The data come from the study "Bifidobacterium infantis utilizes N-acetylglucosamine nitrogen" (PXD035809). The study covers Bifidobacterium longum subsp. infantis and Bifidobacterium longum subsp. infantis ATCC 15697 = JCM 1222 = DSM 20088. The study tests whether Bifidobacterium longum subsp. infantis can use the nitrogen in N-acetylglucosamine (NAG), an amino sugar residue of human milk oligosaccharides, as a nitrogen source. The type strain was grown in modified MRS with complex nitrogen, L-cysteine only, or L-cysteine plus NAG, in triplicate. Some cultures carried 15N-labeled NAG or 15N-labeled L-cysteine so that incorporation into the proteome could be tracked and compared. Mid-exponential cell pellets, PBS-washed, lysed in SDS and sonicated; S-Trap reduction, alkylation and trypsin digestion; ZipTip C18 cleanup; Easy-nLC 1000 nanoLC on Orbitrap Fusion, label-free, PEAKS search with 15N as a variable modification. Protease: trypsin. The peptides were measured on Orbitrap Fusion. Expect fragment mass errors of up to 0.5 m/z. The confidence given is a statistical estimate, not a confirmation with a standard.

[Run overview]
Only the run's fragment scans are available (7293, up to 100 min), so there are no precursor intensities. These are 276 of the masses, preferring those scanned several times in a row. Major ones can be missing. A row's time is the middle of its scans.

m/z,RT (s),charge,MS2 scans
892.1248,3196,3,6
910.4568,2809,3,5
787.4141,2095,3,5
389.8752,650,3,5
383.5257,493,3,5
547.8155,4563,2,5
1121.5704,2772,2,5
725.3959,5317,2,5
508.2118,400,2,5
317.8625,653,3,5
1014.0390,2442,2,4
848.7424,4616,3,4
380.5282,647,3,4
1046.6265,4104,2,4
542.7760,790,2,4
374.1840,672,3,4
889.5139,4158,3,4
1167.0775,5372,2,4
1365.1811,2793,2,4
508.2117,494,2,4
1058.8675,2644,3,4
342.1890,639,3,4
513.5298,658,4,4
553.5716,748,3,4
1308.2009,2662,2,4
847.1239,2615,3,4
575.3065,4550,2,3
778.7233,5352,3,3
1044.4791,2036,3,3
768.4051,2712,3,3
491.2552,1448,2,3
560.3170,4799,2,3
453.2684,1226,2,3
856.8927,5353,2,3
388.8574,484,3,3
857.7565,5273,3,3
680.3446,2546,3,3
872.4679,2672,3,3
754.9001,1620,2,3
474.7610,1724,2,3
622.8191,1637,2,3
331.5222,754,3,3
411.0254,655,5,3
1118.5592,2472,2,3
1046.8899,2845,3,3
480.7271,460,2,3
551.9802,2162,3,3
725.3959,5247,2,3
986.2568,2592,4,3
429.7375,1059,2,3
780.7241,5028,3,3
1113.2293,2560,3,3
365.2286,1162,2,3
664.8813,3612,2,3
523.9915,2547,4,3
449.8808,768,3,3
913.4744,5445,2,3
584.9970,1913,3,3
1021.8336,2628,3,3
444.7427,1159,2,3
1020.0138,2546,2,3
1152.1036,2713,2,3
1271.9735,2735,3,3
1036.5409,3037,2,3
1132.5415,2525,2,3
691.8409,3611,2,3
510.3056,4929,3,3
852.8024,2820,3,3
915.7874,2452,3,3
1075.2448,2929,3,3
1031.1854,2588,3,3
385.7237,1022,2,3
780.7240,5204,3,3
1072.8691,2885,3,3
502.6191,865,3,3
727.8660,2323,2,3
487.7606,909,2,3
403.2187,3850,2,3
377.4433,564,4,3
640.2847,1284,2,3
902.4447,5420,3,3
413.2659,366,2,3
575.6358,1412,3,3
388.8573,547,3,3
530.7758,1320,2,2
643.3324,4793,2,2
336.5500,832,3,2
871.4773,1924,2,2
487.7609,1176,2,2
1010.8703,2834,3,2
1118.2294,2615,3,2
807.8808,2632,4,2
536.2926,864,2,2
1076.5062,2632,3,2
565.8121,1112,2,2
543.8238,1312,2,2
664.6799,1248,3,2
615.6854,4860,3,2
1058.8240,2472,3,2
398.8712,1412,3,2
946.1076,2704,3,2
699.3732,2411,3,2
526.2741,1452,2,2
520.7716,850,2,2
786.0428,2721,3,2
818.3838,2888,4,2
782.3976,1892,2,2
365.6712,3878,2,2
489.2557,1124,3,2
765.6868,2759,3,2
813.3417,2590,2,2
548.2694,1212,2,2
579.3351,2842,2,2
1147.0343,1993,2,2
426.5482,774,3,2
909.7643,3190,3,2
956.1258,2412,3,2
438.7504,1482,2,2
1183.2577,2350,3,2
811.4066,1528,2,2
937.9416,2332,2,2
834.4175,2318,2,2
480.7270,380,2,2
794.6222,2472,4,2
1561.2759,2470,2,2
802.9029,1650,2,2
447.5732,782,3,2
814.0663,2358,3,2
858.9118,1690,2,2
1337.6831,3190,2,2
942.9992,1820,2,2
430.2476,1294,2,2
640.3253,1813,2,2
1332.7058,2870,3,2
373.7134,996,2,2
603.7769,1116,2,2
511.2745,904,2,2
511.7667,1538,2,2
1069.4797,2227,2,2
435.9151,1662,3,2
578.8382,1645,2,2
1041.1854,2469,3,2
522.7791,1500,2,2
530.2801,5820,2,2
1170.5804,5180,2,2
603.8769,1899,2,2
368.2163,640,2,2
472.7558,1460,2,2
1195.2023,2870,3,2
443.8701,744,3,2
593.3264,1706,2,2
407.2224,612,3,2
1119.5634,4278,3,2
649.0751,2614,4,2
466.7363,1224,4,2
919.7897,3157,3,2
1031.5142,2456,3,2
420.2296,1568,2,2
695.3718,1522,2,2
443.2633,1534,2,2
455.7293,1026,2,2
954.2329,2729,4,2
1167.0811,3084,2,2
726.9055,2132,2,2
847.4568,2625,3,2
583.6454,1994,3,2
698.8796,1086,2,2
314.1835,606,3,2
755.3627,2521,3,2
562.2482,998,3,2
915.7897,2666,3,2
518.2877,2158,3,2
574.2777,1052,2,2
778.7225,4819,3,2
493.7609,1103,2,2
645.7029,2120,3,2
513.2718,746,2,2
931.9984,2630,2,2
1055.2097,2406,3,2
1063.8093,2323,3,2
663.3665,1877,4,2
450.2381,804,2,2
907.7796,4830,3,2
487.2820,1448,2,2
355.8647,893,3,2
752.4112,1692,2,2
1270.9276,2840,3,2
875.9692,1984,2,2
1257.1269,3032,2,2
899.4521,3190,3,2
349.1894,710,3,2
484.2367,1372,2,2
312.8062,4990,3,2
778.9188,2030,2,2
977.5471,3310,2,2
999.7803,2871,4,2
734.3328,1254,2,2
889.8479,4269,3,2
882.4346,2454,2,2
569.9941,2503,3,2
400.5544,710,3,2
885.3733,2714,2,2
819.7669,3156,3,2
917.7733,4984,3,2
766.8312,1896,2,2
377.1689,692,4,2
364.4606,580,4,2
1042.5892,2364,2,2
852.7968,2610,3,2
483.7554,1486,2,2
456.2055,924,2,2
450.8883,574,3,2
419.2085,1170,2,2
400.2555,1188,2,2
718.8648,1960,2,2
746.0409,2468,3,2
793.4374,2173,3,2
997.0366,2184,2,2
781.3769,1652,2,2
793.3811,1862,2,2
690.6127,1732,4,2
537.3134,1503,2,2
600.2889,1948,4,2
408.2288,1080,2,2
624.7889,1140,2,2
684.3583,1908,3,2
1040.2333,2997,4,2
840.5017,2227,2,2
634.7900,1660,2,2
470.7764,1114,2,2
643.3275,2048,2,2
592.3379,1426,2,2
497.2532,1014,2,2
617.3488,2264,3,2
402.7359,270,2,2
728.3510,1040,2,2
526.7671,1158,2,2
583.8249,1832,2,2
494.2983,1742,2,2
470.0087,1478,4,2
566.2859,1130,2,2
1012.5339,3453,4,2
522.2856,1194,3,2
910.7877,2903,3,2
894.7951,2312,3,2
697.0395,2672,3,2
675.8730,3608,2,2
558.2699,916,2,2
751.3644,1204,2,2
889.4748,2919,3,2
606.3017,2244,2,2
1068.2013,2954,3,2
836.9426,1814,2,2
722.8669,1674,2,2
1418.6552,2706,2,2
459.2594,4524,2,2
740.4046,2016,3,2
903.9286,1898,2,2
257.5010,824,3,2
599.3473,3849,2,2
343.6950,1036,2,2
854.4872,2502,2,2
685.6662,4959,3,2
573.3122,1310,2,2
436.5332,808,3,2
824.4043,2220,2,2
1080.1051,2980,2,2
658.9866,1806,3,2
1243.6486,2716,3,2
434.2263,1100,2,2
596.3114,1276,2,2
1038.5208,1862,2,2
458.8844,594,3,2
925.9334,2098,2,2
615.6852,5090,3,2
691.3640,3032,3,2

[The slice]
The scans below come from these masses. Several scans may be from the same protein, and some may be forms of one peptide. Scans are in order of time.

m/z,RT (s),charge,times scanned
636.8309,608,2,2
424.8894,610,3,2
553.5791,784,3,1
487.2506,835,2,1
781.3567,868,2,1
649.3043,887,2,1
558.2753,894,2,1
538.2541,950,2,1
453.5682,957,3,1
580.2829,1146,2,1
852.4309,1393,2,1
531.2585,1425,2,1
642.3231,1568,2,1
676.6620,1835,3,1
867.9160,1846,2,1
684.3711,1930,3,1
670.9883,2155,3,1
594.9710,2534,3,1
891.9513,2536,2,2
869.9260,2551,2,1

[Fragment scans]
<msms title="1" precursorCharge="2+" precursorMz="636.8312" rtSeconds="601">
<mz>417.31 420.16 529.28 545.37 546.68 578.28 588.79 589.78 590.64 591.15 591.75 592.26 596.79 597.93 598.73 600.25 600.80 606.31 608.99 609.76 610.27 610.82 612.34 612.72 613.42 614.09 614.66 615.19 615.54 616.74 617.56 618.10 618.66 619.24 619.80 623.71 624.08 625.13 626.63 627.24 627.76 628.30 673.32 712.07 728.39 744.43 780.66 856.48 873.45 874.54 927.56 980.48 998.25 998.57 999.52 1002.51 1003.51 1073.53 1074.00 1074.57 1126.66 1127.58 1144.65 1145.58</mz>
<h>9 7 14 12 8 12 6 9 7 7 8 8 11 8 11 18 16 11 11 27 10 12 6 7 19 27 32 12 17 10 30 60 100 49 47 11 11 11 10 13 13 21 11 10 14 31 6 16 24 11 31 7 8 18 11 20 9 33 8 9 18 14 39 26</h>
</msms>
Candidate peptides: {"KAAEEAQQAAQK": 0.99}
Interpreted peaks:
y4: 417.31
b5: 529.28
y5: 545.37
b6: 600.25
precursor-18(2+): 627.76
y6: 673.32
b7: 728.39
y7: 744.43
b8: 856.48
y8: 873.45
y8+i: 874.54
b9: 927.56
b10-18: 980.48
b10: 998.57
b10+i: 999.52
y9: 1002.51
y9+i: 1003.51
y10: 1073.53
b11: 1126.66
y11: 1144.65
y11+i: 1145.58

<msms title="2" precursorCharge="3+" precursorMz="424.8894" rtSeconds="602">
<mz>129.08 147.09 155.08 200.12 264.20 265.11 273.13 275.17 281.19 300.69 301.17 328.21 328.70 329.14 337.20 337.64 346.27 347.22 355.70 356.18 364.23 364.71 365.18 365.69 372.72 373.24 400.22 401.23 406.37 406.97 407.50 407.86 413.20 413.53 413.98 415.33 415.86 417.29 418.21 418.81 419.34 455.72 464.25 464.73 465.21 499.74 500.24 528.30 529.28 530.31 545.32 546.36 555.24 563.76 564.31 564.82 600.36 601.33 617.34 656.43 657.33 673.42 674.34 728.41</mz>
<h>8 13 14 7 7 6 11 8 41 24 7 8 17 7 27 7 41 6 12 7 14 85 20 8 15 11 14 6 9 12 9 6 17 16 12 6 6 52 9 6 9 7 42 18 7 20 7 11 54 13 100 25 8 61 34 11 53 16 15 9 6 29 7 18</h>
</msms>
Same neutral mass as scan 1, at another charge and at about the same time. Shared peaks include scan 1's b5, b6, b7, y4, y5 and y6.
Candidate peptides: {"KAAEEAQQAAQK": 0.99}
Interpreted peaks:
y1: 147.09
b2: 200.12
y2: 275.17
b6(2+): 300.69
y3-18: 328.21
y6(2+): 337.20
y3: 346.27
b7-18(2+): 355.70
b7(2+): 364.71
y7(2+): 372.72
b4: 400.22
y4: 417.29
y4+i: 418.21
b9(2+): 464.25
b10(2+): 499.74
y5-17 or y10-18(2+): 528.30
b5: 529.28
b5+i: 530.31
y5: 545.32
y5+i: 546.36
b11(2+): 563.76
b6: 600.36
b6+i: 601.33
y6: 673.42
y6+i: 674.34
b7: 728.41

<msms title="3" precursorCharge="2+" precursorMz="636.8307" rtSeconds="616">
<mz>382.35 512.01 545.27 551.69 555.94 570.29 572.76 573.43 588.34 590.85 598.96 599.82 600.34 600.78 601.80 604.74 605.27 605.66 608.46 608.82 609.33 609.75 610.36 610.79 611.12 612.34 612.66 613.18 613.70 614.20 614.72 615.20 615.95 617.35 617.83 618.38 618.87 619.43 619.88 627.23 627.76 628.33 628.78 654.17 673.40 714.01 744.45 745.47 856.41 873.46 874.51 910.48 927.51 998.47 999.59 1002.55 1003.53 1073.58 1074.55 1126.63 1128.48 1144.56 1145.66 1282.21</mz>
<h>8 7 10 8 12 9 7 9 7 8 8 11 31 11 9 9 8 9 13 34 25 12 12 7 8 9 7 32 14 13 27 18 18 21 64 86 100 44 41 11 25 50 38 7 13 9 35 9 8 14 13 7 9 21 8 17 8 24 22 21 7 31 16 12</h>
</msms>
Same neutral mass as scan 2, in a different charge state and at about the same time. Recurring here: scan 2's b6, y5 and y6.
Candidate peptides: {"KAAEEAQQAAQK": 0.99}
Interpreted peaks:
b4-18: 382.35
y5: 545.27
y11(2+): 572.76
b6: 600.34
precursor-18(2+): 628.33
precursor-17(2+): 628.78
y6: 673.40
y7: 744.45
y7+i: 745.47
y8: 873.46
b9-17: 910.48
b9: 927.51
b10: 998.47
b10+i: 999.59
y9: 1002.55
y9+i: 1003.53
y10: 1073.58
b11: 1126.63
y11: 1144.56
y11+i: 1145.66

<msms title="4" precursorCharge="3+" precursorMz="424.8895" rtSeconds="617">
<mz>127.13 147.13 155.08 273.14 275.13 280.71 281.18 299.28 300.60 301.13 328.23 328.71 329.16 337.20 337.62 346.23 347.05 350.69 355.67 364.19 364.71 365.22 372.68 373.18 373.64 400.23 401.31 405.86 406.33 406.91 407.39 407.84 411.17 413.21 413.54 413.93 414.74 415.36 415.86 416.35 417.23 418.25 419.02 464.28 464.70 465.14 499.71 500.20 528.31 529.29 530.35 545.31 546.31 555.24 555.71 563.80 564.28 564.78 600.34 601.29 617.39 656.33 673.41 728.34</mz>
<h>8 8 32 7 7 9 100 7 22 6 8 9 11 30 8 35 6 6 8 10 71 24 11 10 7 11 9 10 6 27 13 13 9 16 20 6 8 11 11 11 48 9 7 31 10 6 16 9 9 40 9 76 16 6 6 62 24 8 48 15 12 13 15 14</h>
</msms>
Same neutral mass as scan 3, at another charge and at about the same time. The peaks in common include that scan's b6, y5 and y6.
Candidate peptides: {"KAAEEAQQAAQK": 0.99}
Interpreted peaks:
y1: 147.13
y5(2+): 273.14
y2: 275.13
b6(2+): 300.60
y3-18: 328.23
y3-17: 329.16
y6(2+): 337.20
y3: 346.23
b7-18(2+): 355.67
b7(2+): 364.71
y7(2+): 372.68
b4: 400.23
y4: 417.23
y4+i: 418.25
b9(2+): 464.28
b10(2+): 499.71
y5-17 or y10-18(2+): 528.31
b5: 529.29
b5+i: 530.35
y5: 545.31
y5+i: 546.31
b11(2+): 563.80
b6: 600.34
b6+i: 601.29
y6-17: 656.33
y6: 673.41
b7: 728.34

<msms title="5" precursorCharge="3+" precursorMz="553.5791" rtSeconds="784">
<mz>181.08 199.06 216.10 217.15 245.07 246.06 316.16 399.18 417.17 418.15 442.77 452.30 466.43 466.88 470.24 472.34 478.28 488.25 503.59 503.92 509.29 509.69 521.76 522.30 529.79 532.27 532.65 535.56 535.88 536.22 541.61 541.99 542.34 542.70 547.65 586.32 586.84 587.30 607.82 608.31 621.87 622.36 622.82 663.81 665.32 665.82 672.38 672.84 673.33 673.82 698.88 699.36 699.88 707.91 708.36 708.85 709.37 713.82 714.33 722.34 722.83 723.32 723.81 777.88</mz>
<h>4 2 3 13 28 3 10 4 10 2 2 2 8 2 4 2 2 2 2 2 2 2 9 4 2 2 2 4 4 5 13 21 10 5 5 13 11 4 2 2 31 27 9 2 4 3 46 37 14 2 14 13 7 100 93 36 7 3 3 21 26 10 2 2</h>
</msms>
Candidate peptides: {"DEATAESASHQQAADK": 0.99}
Interpreted peaks:
a2: 217.15
b2: 245.07
b3: 316.16
b4: 417.17
b4+i: 418.15
b5: 488.25
y10(2+): 521.76
y5: 532.27
y11(2+): 586.32
y12(2+): 621.87
y13(2+): 672.38
y14(2+): 707.91

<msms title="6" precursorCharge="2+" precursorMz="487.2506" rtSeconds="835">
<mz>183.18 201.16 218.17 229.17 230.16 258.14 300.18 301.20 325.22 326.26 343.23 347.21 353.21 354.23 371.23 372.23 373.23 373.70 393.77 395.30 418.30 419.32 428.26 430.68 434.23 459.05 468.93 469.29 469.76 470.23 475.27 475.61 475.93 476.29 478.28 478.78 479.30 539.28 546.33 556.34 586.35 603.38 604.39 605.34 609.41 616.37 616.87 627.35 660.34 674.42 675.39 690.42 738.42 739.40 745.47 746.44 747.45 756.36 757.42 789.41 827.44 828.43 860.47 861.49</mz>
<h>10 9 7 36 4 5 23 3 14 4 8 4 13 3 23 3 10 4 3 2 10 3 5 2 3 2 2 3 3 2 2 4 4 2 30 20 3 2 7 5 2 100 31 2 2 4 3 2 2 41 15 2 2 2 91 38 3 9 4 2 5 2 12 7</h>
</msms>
Candidate peptides: {"LDAAGQAEAK": 0.99}
Interpreted peaks:
a2 or y2-17: 201.16
y2: 218.17
b2: 229.17
b3: 300.18
a4: 343.23
y3: 347.21
b4-18: 353.21
b4: 371.23
b4+i: 372.23
y8(2+): 373.23
y4: 418.30
y4+i: 419.32
b5: 428.26
precursor-18(2+): 478.28
b6-17: 539.28
y5: 546.33
b6: 556.34
y6: 603.38
y6+i: 604.39
b7: 627.35
y7: 674.42
y7+i: 675.39
b8-18: 738.42
y8: 745.47
y8+i: 746.44
b8: 756.36
b8+i: 757.42
b9: 827.44
b9+i: 828.43
y9: 860.47
y9+i: 861.49

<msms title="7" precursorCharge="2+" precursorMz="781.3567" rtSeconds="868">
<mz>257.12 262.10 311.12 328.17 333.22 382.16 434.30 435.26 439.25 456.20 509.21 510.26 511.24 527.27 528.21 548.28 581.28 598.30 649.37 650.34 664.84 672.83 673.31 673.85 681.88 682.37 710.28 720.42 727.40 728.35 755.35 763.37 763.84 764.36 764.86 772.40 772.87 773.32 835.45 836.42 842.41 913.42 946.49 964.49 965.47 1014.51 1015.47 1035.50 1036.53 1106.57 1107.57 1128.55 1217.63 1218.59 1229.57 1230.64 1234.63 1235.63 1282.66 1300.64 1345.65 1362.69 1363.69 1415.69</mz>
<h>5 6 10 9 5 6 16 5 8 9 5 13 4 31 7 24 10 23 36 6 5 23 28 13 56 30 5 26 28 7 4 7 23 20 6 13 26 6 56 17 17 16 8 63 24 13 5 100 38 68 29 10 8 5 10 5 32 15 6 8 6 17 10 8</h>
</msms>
Candidate peptides: {"AQQQAAEDATNTADK": 0.99}
Interpreted peaks:
y2: 262.10
b3-17: 311.12
b3: 328.17
y3: 333.22
y4: 434.30
y4+i: 435.26
b4-17: 439.25
b4: 456.20
b5-17: 510.26
b5-17+i: 511.24
b5: 527.27
b5+i: 528.21
y5: 548.28
b6-17: 581.28
b6: 598.30
y6: 649.37
y6+i: 650.34
y13-18(2+): 672.83
y13(2+): 681.88
b7-17: 710.28
y7: 720.42
b7: 727.40
b7+i: 728.35
precursor-18(2+): 772.40
y8: 835.45
y8+i: 836.42
b8: 842.41
b9: 913.42
y9-18: 946.49
y9: 964.49
y9+i: 965.47
b10: 1014.51
b10+i: 1015.47
y10: 1035.50
y10+i: 1036.53
y11: 1106.57
y11+i: 1107.57
b11: 1128.55
y12-17: 1217.63
y12-17+i: 1218.59
b12: 1229.57
b12+i: 1230.64
y12: 1234.63
y12+i: 1235.63
b13-18: 1282.66
b13: 1300.64
y13-17: 1345.65
y13: 1362.69
y13+i: 1363.69
b14: 1415.69

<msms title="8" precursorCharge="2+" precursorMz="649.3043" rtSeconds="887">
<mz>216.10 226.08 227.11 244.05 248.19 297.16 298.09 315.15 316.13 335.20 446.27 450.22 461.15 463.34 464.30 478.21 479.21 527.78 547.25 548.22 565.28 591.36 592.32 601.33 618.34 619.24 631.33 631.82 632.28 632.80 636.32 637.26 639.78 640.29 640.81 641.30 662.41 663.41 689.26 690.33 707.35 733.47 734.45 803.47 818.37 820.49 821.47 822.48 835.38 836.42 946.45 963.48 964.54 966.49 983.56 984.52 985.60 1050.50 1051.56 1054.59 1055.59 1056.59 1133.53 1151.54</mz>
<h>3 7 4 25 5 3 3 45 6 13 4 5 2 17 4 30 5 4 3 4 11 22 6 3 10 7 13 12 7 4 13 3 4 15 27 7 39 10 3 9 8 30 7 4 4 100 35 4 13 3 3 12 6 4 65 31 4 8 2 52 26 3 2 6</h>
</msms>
Candidate peptides: {"NEAYSAAQQSTK": 0.99}
Interpreted peaks:
a2: 216.10
b2-18: 226.08
b2: 244.05
y2: 248.19
b3-18: 297.16
b3-17: 298.09
b3: 315.15
y3: 335.20
y4-17: 446.27
a4: 450.22
b4-17: 461.15
y4: 463.34
y4+i: 464.30
b4: 478.21
b4+i: 479.21
y10(2+): 527.78
b5-18: 547.25
b5-17: 548.22
b5: 565.28
y5: 591.36
b6-18: 618.34
b6: 636.32
b6+i: 637.26
precursor-18(2+): 640.29
y6: 662.41
y6+i: 663.41
b7-18: 689.26
b7-17: 690.33
b7: 707.35
y7: 733.47
y7+i: 734.45
y8-17: 803.47
b8-17: 818.37
y8: 820.49
y8+i: 821.47
b8: 835.38
b8+i: 836.42
b9-17: 946.45
b9: 963.48
b9+i: 964.54
y9-17: 966.49
y9: 983.56
y9+i: 984.52
b10: 1050.50
b10+i: 1051.56
y10: 1054.59
y10+i: 1055.59
b11-18: 1133.53
b11: 1151.54

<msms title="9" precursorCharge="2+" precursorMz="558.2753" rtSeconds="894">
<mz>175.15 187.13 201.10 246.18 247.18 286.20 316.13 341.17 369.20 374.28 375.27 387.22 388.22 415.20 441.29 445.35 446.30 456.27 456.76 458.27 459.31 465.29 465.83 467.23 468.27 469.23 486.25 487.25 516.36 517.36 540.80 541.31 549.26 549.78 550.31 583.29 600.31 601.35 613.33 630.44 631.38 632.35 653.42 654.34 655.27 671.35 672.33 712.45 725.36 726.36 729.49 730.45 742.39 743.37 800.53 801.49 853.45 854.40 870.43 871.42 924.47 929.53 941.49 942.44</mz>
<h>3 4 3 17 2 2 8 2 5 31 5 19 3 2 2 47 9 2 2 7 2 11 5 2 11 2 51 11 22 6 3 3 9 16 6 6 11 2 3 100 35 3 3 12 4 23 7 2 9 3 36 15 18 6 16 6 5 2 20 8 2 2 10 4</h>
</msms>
Candidate peptides: {"ADEAVNAAQAR": 0.99}
Interpreted peaks:
y1: 175.15
b2: 187.13
y2: 246.18
b3: 316.13
b4-18: 369.20
y3: 374.28
y3+i: 375.27
b4: 387.22
b4+i: 388.22
y4: 445.35
y4+i: 446.30
a5: 458.27
y9(2+): 465.29
b5-18: 468.27
b5: 486.25
b5+i: 487.25
y5: 516.36
y5+i: 517.36
precursor-18(2+): 549.26
b6-17: 583.29
b6: 600.31
b6+i: 601.35
y6-17: 613.33
y6: 630.44
y6+i: 631.38
b7-18: 653.42
b7-17: 654.34
b7-17+i: 655.27
b7: 671.35
b7+i: 672.33
b8-17: 725.36
b8-17+i: 726.36
y7: 729.49
y7+i: 730.45
b8: 742.39
b8+i: 743.37
y8: 800.53
y8+i: 801.49
b9-17: 853.45
b9-17+i: 854.40
b9: 870.43
b9+i: 871.42
b10-17: 924.47
y9: 929.53
b10: 941.49
b10+i: 942.44

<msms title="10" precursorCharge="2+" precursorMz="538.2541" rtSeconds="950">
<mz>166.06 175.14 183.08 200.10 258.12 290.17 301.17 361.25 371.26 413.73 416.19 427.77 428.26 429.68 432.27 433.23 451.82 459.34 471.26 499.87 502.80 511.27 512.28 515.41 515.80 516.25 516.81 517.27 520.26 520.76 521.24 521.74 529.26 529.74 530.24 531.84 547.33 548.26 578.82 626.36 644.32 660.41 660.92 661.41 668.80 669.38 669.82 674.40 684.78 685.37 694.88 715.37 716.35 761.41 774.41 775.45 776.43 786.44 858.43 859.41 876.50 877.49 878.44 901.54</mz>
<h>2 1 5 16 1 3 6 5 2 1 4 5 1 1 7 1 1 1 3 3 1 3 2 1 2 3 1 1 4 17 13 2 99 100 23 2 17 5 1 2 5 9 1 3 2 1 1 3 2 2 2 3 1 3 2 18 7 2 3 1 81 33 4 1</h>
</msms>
Candidate peptides: {"AQTDIDAADR": 0.99}
Interpreted peaks:
b2-17: 183.08
b2: 200.10
y2: 290.17
b3: 301.17
y3: 361.25
b4: 416.19
y4: 432.27
y4+i: 433.23
b5-18: 511.27
y5: 547.33
y5+i: 548.26
b6: 644.32
y6: 660.41
b7: 715.37
b7+i: 716.35
y7: 775.45
y7+i: 776.43
y8-18: 858.43
y8: 876.50
y8+i: 877.49

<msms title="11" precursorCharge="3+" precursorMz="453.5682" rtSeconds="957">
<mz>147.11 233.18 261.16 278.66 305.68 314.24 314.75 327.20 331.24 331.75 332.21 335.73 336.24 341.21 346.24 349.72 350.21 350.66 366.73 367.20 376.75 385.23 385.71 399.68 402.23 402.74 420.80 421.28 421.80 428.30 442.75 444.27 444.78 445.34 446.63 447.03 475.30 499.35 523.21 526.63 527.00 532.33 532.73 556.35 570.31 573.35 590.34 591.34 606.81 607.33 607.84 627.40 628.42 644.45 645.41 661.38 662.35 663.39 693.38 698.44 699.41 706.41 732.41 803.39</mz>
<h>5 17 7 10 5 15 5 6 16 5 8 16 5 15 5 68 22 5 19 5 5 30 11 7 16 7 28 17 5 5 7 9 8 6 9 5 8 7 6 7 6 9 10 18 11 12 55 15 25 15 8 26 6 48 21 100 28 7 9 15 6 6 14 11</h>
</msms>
Candidate peptides: {"AKDLQAAADEAQK": 0.99}
Interpreted peaks:
y1: 147.11
b5(2+): 278.66
b6(2+): 314.24
y6(2+): 331.24
y3: 346.24
b7(2+): 349.72
y7(2+): 366.73
b8(2+): 385.23
y8(2+): 402.23
b4: 428.30
b9(2+): 442.75
y4: 475.30
b5: 556.35
y5: 590.34
y5+i: 591.34
b12(2+): 606.81
b6: 627.40
b6+i: 628.42
y12(2+): 644.45
y6: 661.38
y6+i: 662.35
b7: 698.44
b7+i: 699.41
y7: 732.41
y8: 803.39

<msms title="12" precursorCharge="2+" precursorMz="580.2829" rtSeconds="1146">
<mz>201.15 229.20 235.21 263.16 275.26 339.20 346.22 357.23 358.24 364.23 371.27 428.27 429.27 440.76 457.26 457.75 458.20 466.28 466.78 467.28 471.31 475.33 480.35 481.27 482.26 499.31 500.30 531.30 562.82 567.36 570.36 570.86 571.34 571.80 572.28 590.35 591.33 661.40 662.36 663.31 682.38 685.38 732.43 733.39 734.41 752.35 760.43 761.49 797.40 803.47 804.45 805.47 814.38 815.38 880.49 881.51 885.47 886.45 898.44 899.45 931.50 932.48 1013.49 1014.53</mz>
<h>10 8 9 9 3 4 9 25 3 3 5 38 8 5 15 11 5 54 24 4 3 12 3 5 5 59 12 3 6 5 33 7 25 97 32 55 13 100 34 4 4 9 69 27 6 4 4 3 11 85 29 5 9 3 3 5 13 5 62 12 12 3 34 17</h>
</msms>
Against scan 11, the neutral mass is about 199.13 Da lighter. Shared peaks include that scan's y3, y4, y5, y6, y7 and y8. Shifted by that mass: scan 11's b4 to 229.20 (b2 here), b5 to 357.23 (b3 here), b6 to 428.27 (b4 here), b7 to 499.31 (b5 here).
Candidate peptides: {"DLQAAADEAQK": 0.99}
Interpreted peaks:
a2: 201.15
b2: 229.20
y2: 275.26
b3-18: 339.20
y3: 346.22
b3: 357.23
b3+i: 358.24
b4: 428.27
b4+i: 429.27
y4-18 or y9-18(2+): 457.26
y9(2+): 466.28
a5: 471.31
y4: 475.33
b5-18: 481.27
b5: 499.31
b5+i: 500.30
b6: 570.36
y5: 590.35
y5+i: 591.33
y6: 661.40
y6+i: 662.36
b7: 685.38
y7: 732.43
y7+i: 733.39
b8-17: 797.40
y8: 803.47
y8+i: 804.45
b8: 814.38
b8+i: 815.38
b9: 885.47
b9+i: 886.45
y9: 931.50
y9+i: 932.48
b10: 1013.49
b10+i: 1014.53

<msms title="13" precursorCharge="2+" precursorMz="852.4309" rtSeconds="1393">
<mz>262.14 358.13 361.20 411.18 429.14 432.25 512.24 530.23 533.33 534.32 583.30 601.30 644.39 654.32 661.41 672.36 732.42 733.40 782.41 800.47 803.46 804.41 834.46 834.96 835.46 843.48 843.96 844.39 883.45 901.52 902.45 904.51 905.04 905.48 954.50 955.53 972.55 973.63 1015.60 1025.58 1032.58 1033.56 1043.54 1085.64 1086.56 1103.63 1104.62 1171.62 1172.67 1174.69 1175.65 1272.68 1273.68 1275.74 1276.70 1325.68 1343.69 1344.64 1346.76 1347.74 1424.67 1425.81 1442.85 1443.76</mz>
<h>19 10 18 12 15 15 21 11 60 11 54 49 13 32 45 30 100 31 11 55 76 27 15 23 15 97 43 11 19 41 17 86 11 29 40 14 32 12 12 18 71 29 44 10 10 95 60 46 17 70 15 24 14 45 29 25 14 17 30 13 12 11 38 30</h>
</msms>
Candidate peptides: {"SGAAAATAAQTAAQTAVDK": 0.99}
Interpreted peaks:
y2: 262.14
b5: 358.13
y3: 361.20
b6-18: 411.18
b6: 429.14
y4: 432.25
b7-18: 512.24
b7: 530.23
y5: 533.33
y5+i: 534.32
b8-18: 583.30
b8: 601.30
y6-17 or a9: 644.39
b9-18: 654.32
y6: 661.41
b9: 672.36
y7: 732.42
y7+i: 733.40
b10-18: 782.41
b10: 800.47
y8: 803.46
y8+i: 804.41
precursor-18(2+): 843.48
b11-18: 883.45
b11: 901.52
b11+i: 902.45
y9: 904.51
b12-18: 954.50
b12: 972.55
b12+i: 973.63
y10-17 or a13: 1015.60
b13-18: 1025.58
y10: 1032.58
y10+i: 1033.56
b13: 1043.54
y11-18: 1085.64
y11: 1103.63
y11+i: 1104.62
b14: 1171.62
b14+i: 1172.67
y12: 1174.69
y12+i: 1175.65
b15: 1272.68
b15+i: 1273.68
y13: 1275.74
y13+i: 1276.70
b16-18: 1325.68
b16: 1343.69
y14: 1346.76
y14+i: 1347.74
b17-18: 1424.67
b17-18+i: 1425.81
b17: 1442.85
b17+i: 1443.76

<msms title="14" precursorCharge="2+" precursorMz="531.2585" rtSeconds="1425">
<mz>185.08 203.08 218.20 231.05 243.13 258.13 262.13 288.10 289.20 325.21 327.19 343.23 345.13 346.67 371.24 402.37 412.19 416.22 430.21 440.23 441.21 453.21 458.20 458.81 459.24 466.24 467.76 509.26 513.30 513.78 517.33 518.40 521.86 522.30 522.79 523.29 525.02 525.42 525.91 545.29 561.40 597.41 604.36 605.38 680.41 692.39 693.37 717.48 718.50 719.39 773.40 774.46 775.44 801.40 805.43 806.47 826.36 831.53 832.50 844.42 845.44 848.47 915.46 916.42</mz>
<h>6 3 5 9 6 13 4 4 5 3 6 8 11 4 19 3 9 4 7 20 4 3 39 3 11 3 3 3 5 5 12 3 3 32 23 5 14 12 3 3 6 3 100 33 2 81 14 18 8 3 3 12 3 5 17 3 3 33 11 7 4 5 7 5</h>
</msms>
Candidate peptides: {"DDGGLSDLAAK": 0.99}
Interpreted peaks:
a2: 203.08
y2: 218.20
b2: 231.05
b3: 288.10
y3: 289.20
b4-18: 327.19
b4: 345.13
y4: 402.37
y9(2+): 416.22
a5: 430.21
b5-18: 440.23
b5-18+i: 441.21
b5: 458.20
y5: 517.33
y5+i: 518.40
precursor-18(2+): 522.30
b6: 545.29
y6: 604.36
y6+i: 605.38
y7: 717.48
y7+i: 718.50
b8: 773.40
y8: 774.46
y8+i: 775.44
b9-18: 826.36
y9: 831.53
y9+i: 832.50
b9: 844.42
b9+i: 845.44
b10: 915.46

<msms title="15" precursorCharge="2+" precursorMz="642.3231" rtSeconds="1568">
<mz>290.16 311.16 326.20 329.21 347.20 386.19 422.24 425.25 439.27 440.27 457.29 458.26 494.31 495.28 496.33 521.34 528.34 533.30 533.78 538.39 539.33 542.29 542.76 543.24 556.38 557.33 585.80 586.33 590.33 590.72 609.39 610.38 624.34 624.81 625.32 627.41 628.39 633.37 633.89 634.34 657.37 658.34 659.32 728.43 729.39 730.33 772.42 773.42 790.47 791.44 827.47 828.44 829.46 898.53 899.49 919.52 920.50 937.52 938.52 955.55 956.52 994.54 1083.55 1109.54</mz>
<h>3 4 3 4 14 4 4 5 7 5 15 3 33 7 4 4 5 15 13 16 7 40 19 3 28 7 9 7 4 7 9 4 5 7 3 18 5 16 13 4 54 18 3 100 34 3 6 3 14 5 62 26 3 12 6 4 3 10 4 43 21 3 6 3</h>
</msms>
Candidate peptides: {"LSQGAVAYFGDR": 0.99}
Interpreted peaks:
y2: 290.16
b3-18: 311.16
y3: 347.20
b4: 386.19
b5-18: 439.27
b5: 457.29
b5+i: 458.26
y4: 494.31
y4+i: 495.28
a6: 528.34
y10-18(2+): 533.30
b6-18: 538.39
y10(2+): 542.29
b6: 556.38
b6+i: 557.33
y11(2+): 585.80
b7-18: 609.39
b7: 627.41
b7+i: 628.39
precursor-18(2+): 633.37
y5: 657.37
y5+i: 658.34
y6: 728.43
y6+i: 729.39
b8-18: 772.42
b8: 790.47
b8+i: 791.44
y7: 827.47
y7+i: 828.44
y8: 898.53
y8+i: 899.49
b9-18: 919.52
b9: 937.52
y9: 955.55
y9+i: 956.52
b10: 994.54
y10: 1083.55
b11: 1109.54

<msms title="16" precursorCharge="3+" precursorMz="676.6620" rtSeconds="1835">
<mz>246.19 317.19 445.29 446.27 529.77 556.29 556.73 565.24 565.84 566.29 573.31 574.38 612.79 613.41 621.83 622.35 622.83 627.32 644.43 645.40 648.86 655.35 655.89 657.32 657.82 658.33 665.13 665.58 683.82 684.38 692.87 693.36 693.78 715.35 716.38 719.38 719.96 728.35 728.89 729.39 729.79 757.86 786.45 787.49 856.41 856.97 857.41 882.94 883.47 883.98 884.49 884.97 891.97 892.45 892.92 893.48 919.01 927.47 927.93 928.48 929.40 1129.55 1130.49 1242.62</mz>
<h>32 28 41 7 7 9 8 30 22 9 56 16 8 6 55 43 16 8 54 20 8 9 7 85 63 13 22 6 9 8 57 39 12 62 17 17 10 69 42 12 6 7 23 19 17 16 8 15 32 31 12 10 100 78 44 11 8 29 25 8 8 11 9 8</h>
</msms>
Candidate peptides: {"QAAQDASDAAEALAAAQQAAR": 0.99}
Interpreted peaks:
y2: 246.19
y3: 317.19
y4: 445.29
y4+i: 446.27
b11(2+): 529.77
y5-17 or b12-18(2+): 556.29
b12(2+): 565.24
y5: 573.31
y5+i: 574.38
b13(2+) or y13(2+): 621.83
y6-17: 627.32
y6: 644.43
y6+i: 645.40
b7-17: 655.35
b14(2+): 657.32
b15-18(2+): 683.82
b15(2+): 692.87
y7: 715.35
y7+i: 716.38
b16-18(2+): 719.38
b16(2+): 728.35
y16(2+): 757.86
y8: 786.45
b18(2+): 856.41
b19-18(2+): 882.94
b19(2+): 891.97
b20(2+): 927.47
b12: 1129.55
b12+i: 1130.49
b13: 1242.62

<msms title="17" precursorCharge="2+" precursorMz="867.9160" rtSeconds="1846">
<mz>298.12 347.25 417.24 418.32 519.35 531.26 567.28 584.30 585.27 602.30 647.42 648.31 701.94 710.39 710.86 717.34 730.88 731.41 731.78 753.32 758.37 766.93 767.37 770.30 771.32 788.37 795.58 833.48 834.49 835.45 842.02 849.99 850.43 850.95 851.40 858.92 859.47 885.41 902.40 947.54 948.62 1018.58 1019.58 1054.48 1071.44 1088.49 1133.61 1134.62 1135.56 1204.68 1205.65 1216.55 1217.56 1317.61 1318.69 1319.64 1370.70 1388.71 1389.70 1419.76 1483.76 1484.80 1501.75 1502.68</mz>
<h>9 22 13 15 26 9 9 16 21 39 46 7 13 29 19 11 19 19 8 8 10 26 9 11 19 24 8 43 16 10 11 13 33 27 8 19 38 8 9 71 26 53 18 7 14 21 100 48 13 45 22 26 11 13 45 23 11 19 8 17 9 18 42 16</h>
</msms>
Candidate peptides: {"DSLTNADANWQTALSK": 0.99}
Interpreted peaks:
b3-18: 298.12
y3: 347.25
b4: 417.24
y4: 418.32
y5: 519.35
b5: 531.26
y10(2+): 567.28
b6-18: 584.30
b6-17: 585.27
b6: 602.30
y6: 647.42
y6+i: 648.31
y13(2+): 710.39
b7: 717.34
y14(2+): 766.93
b8-18: 770.30
b8-17: 771.32
b8: 788.37
y7: 833.48
y7+i: 834.49
precursor-18(2+): 858.92
b9-17: 885.41
b9: 902.40
y8: 947.54
y8+i: 948.62
y9: 1018.58
y9+i: 1019.58
b10-17: 1071.44
b10: 1088.49
y10: 1133.61
y10+i: 1134.62
y11: 1204.68
y11+i: 1205.65
b11: 1216.55
b11+i: 1217.56
b12: 1317.61
y12: 1318.69
y12+i: 1319.64
b13-18: 1370.70
b13: 1388.71
b13+i: 1389.70
y13: 1419.76
b14-18: 1483.76
b14: 1501.75
b14+i: 1502.68

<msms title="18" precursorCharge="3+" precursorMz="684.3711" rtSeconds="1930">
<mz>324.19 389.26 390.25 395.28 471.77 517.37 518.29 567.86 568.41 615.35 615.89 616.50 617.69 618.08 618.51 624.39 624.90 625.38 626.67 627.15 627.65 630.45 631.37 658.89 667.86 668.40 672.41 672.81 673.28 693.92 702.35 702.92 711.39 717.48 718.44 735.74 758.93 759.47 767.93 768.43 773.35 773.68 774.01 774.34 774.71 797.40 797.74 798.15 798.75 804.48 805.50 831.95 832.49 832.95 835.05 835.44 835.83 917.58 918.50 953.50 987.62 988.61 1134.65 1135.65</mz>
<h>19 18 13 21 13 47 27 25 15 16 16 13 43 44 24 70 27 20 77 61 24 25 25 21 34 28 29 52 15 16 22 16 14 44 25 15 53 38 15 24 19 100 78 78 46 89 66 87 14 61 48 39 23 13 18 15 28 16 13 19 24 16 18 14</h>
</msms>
Candidate peptides: {"VLTDKDTTLFLSSIQNGAK": 0.99}
Interpreted peaks:
y4: 389.26
y5: 517.37
b10(2+): 567.86
b11(2+): 624.39
y6: 630.45
b12-18(2+): 658.89
b12(2+): 667.86
b6: 672.41
b13(2+): 711.39
y7: 717.48
y7+i: 718.44
b14(2+): 767.93
y8: 804.48
b15(2+): 831.95
y9 or b17(2+): 917.58
b9: 987.62
b9+i: 988.61
b10: 1134.65
b10+i: 1135.65

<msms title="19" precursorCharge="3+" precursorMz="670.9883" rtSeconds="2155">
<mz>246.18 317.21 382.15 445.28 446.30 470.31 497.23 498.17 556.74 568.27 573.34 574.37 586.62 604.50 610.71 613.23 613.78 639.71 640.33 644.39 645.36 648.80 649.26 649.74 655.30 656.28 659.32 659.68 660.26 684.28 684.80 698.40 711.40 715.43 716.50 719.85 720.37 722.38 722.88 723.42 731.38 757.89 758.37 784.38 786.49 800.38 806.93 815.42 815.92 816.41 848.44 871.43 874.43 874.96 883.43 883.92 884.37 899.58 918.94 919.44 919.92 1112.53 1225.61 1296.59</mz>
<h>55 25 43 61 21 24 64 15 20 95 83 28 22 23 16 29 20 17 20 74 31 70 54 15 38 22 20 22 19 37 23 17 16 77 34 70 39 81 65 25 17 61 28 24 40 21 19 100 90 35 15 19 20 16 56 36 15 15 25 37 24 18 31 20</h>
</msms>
Relative to scan 16, this peptide measures about 17.02 Da lighter. Shared peaks include scan 16's y2, y3, y4, y5, y6, y7, y8 and y16(2+). Moved by the same mass, divided by the ion's charge: scan 16's b12 to 1112.53, b12(2+) to 556.74, b13 to 1225.61, b14(2+) to 648.80, b15(2+) to 684.28.
Candidate peptides: {"[Gln->pyro-Glu]-QAAQDASDAAEALAAAQQAAR": 0.99}
Interpreted peaks:
y2: 246.18
y3: 317.21
b4: 382.15
y4: 445.28
y4+i: 446.30
b5: 497.23
b5+i: 498.17
b12(2+): 556.74
b6: 568.27
y5: 573.34
y5+i: 574.37
b13-18(2+): 604.50
b13(2+): 613.23
y6: 644.39
y6+i: 645.36
b14(2+): 648.80
b7: 655.30
b15(2+): 684.28
y7-17: 698.40
y7: 715.43
y7+i: 716.50
b16(2+): 719.85
y15(2+): 722.38
y16(2+): 757.89
y8: 786.49
y17(2+): 815.42
b19-18(2+): 874.43
b19(2+): 883.43
y9: 899.58
b20(2+): 918.94
b12: 1112.53
b13: 1225.61
b14: 1296.59

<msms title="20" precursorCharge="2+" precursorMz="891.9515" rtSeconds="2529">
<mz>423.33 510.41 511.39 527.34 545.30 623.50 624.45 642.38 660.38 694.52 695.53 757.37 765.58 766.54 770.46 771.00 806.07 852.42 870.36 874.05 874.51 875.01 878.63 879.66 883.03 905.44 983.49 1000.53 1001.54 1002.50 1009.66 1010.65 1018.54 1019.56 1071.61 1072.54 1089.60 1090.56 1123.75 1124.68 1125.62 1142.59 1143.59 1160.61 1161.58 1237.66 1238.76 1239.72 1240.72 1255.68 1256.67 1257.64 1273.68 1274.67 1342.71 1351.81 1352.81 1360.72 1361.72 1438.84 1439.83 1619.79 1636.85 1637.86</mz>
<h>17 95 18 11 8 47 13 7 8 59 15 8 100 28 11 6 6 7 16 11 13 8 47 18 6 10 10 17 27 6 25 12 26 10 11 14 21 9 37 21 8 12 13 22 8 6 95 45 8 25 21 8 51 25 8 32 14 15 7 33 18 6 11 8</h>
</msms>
Candidate peptides: {"GDATSLDNMIAALSYIK": 0.99}
Interpreted peaks:
y3: 423.33
y4: 510.41
y4+i: 511.39
b6-18: 527.34
b6: 545.30
y5: 623.50
y5+i: 624.45
b7-18: 642.38
b7: 660.38
y6: 694.52
y6+i: 695.53
b8-17: 757.37
y7: 765.58
y7+i: 766.54
y14(2+): 770.46
y15(2+): 806.07
y8: 878.63
y8+i: 879.66
precursor-18(2+): 883.03
b9: 905.44
b10-18: 1000.53
b10-17: 1001.54
b10-17+i: 1002.50
y9: 1009.66
y9+i: 1010.65
b10: 1018.54
b10+i: 1019.56
b11-18: 1071.61
b11-17: 1072.54
b11: 1089.60
b11+i: 1090.56
y10: 1123.75
y10+i: 1124.68
b12-18: 1142.59
b12-17: 1143.59
b12: 1160.61
b12+i: 1161.58
y11: 1238.76
y11+i: 1239.72
b13-18: 1255.68
b13: 1273.68
b13+i: 1274.67
b14-18: 1342.71
y12: 1351.81
y12+i: 1352.81
b14: 1360.72
b14+i: 1361.72
y13: 1438.84
y13+i: 1439.83
b16-17: 1619.79
b16: 1636.85
b16+i: 1637.86

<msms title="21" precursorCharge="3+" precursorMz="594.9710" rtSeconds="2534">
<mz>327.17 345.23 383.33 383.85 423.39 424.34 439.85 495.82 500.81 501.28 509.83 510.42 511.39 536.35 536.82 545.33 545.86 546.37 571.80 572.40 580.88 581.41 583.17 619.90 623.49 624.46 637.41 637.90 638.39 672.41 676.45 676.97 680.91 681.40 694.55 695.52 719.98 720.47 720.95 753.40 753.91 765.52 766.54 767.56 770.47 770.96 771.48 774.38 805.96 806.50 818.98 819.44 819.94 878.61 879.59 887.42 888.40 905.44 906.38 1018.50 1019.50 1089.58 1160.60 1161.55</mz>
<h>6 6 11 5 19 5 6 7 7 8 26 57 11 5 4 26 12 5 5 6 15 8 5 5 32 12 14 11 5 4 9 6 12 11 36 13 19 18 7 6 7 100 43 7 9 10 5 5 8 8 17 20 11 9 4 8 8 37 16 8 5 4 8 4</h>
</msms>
The same neutral mass as scan 20, in a different charge state and at about the same time. Shared peaks include scan 20's y3, y4, y5, y6, y7, y8, y14(2+) and y15(2+).
Candidate peptides: {"GDATSLDNMIAALSYIK": 0.99}
Interpreted peaks:
b4-18: 327.17
b4: 345.23
y7(2+): 383.33
y3: 423.39
y3+i: 424.34
y8(2+): 439.85
b10-18(2+): 500.81
b10(2+): 509.83
y4: 510.42
y4+i: 511.39
b11-18(2+): 536.35
b6: 545.33
b12-18(2+): 571.80
b12(2+): 580.88
y11(2+): 619.90
y5: 623.49
y5+i: 624.46
b13(2+): 637.41
y12(2+) or y6-18: 676.45
b14(2+): 680.91
y6: 694.55
y6+i: 695.52
y13(2+): 719.98
b15-18(2+): 753.40
y7: 765.52
y7+i: 766.54
y14(2+): 770.47
b8: 774.38
y15(2+): 805.96
b16(2+): 818.98
y8: 878.61
y8+i: 879.59
b9-18: 887.42
b9: 905.44
b9+i: 906.38
b10: 1018.50
b10+i: 1019.50
b11: 1089.58
b12: 1160.60
b12+i: 1161.55

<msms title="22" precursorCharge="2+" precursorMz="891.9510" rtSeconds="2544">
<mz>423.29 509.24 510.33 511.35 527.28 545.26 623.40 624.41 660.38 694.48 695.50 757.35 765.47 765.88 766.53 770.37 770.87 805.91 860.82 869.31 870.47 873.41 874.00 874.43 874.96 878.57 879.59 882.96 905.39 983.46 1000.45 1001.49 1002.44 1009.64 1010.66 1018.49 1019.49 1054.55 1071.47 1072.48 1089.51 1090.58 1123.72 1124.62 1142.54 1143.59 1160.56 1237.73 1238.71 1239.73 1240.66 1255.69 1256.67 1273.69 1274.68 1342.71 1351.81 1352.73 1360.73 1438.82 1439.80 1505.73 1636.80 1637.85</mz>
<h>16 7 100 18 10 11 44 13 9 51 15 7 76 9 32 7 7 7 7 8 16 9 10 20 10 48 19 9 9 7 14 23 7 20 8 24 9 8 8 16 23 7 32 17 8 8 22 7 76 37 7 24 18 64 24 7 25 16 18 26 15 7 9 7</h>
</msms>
Same precursor as scan 20 and at about the same time. Recurring here: that scan's y8, y9, y10, y11, y12, y13, y14(2+) and y15(2+).
Candidate peptides: {"GDATSLDNMIAALSYIK": 0.99}
Interpreted peaks:
y3: 423.29
y4: 510.33
y4+i: 511.35
b6-18: 527.28
b6: 545.26
y5: 623.40
y5+i: 624.41
b7: 660.38
y6: 694.48
y6+i: 695.50
b8-17: 757.35
y7: 765.47
y14(2+): 770.37
y15(2+): 805.91
y8: 878.57
y8+i: 879.59
precursor-18(2+): 882.96
b9: 905.39
b10-18: 1000.45
b10-17: 1001.49
b10-17+i: 1002.44
y9: 1009.64
y9+i: 1010.66
b10: 1018.49
b10+i: 1019.49
b11-18: 1071.47
b11-17: 1072.48
b11: 1089.51
b11+i: 1090.58
y10: 1123.72
y10+i: 1124.62
b12-18: 1142.54
b12-17: 1143.59
b12: 1160.56
y11: 1238.71
y11+i: 1239.73
b13-18: 1255.69
b13: 1273.69
b13+i: 1274.68
b14-18: 1342.71
y12: 1351.81
y12+i: 1352.73
b14: 1360.73
y13: 1438.82
y13+i: 1439.80
b15-18: 1505.73
b16: 1636.80
b16+i: 1637.85

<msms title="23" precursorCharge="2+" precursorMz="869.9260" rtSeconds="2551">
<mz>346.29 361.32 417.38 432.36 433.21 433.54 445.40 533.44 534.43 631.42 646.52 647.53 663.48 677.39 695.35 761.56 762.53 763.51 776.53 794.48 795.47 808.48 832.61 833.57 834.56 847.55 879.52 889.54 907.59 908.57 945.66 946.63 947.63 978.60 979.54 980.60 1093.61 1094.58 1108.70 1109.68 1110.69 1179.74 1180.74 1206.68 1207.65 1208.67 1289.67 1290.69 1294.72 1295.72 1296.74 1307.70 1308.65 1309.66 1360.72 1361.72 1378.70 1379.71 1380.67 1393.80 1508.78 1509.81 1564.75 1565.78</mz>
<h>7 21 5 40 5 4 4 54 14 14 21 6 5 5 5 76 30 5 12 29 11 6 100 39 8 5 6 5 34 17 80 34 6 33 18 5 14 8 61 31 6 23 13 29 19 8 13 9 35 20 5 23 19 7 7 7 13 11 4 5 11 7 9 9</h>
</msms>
Candidate peptides: {"VMDVDAYLADLTAWR": 0.99}
Interpreted peaks:
b3: 346.29
y2: 361.32
a4: 417.38
y3: 432.36
y3+i: 433.21
b4: 445.40
y4: 533.44
y4+i: 534.43
b6: 631.42
y5: 646.52
y5+i: 647.53
y6: 761.56
y6+i: 762.53
b7-18: 776.53
b7: 794.48
b7+i: 795.47
y7: 832.61
y7+i: 833.57
a8: 879.52
b8-18: 889.54
b8: 907.59
b8+i: 908.57
y8: 945.66
y8+i: 946.63
b9: 978.60
b9+i: 979.54
b10: 1093.61
b10+i: 1094.58
y9: 1108.70
y9+i: 1109.68
y10: 1179.74
y10+i: 1180.74
b11: 1206.68
b11+i: 1207.65
b12-18: 1289.67
b12-18+i: 1290.69
y11: 1294.72
y11+i: 1295.72
b12: 1307.70
b12+i: 1308.65
b13-18: 1360.72
b13-18+i: 1361.72
b13: 1378.70
b13+i: 1379.71
y12: 1393.80
y13: 1508.78
y13+i: 1509.81
b14: 1564.75
b14+i: 1565.78

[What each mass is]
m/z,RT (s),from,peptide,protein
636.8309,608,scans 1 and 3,KAAEEAQQAAQK,Allergen V5/Tpx-1 family protein (B7GRB7)
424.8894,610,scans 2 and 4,KAAEEAQQAAQK,Allergen V5/Tpx-1 family protein (B7GRB7)
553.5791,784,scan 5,DEATAESASHQQAADK,Allergen V5/Tpx-1 family protein (B7GRB7)
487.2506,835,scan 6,LDAAGQAEAK,Allergen V5/Tpx-1 family protein (B7GRB7)
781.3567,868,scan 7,AQQQAAEDATNTADK,Allergen V5/Tpx-1 family protein (B7GRB7)
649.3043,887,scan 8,NEAYSAAQQSTK,Allergen V5/Tpx-1 family protein (B7GRB7)
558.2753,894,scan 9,ADEAVNAAQAR,Allergen V5/Tpx-1 family protein (B7GRB7)
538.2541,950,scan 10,AQTDIDAADR,Allergen V5/Tpx-1 family protein (B7GRB7)
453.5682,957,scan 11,AKDLQAAADEAQK,Allergen V5/Tpx-1 family protein (B7GRB7)
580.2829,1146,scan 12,DLQAAADEAQK,Allergen V5/Tpx-1 family protein (B7GRB7)
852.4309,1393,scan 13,SGAAAATAAQTAAQTAVDK,Allergen V5/Tpx-1 family protein (B7GRB7)
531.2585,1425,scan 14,DDGGLSDLAAK,Allergen V5/Tpx-1 family protein (B7GRB7)
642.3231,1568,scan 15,LSQGAVAYFGDR,Allergen V5/Tpx-1 family protein (B7GRB7)
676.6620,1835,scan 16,QAAQDASDAAEALAAAQQAAR,Allergen V5/Tpx-1 family protein (B7GRB7)
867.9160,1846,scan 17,DSLTNADANWQTALSK,Allergen V5/Tpx-1 family protein (B7GRB7)
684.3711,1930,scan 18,VLTDKDTTLFLSSIQNGAK,Allergen V5/Tpx-1 family protein (B7GRB7)
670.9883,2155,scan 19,[Gln->pyro-Glu]-QAAQDASDAAEALAAAQQAAR,Allergen V5/Tpx-1 family protein (B7GRB7)
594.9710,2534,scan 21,GDATSLDNMIAALSYIK,Allergen V5/Tpx-1 family protein (B7GRB7)
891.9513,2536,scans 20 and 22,GDATSLDNMIAALSYIK,Allergen V5/Tpx-1 family protein (B7GRB7)
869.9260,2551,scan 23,VMDVDAYLADLTAWR,Allergen V5/Tpx-1 family protein (B7GRB7)

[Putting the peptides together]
- Scans 1, 2, 3, 4, 5, 6, 7, 8, 9, 10, 11, 12, 13, 14, 15, 16, 17, 18, 19, 20, 21, 22 and 23: 17 peptides of Allergen V5/Tpx-1 family protein (Blon_1259, B7GRB7). These scans cover residues 117-131, 175-200, 261-281, 299-309, 373-384, 392-427, 560-590, 593-638, 665-676 and 680-698 of its 973 residues.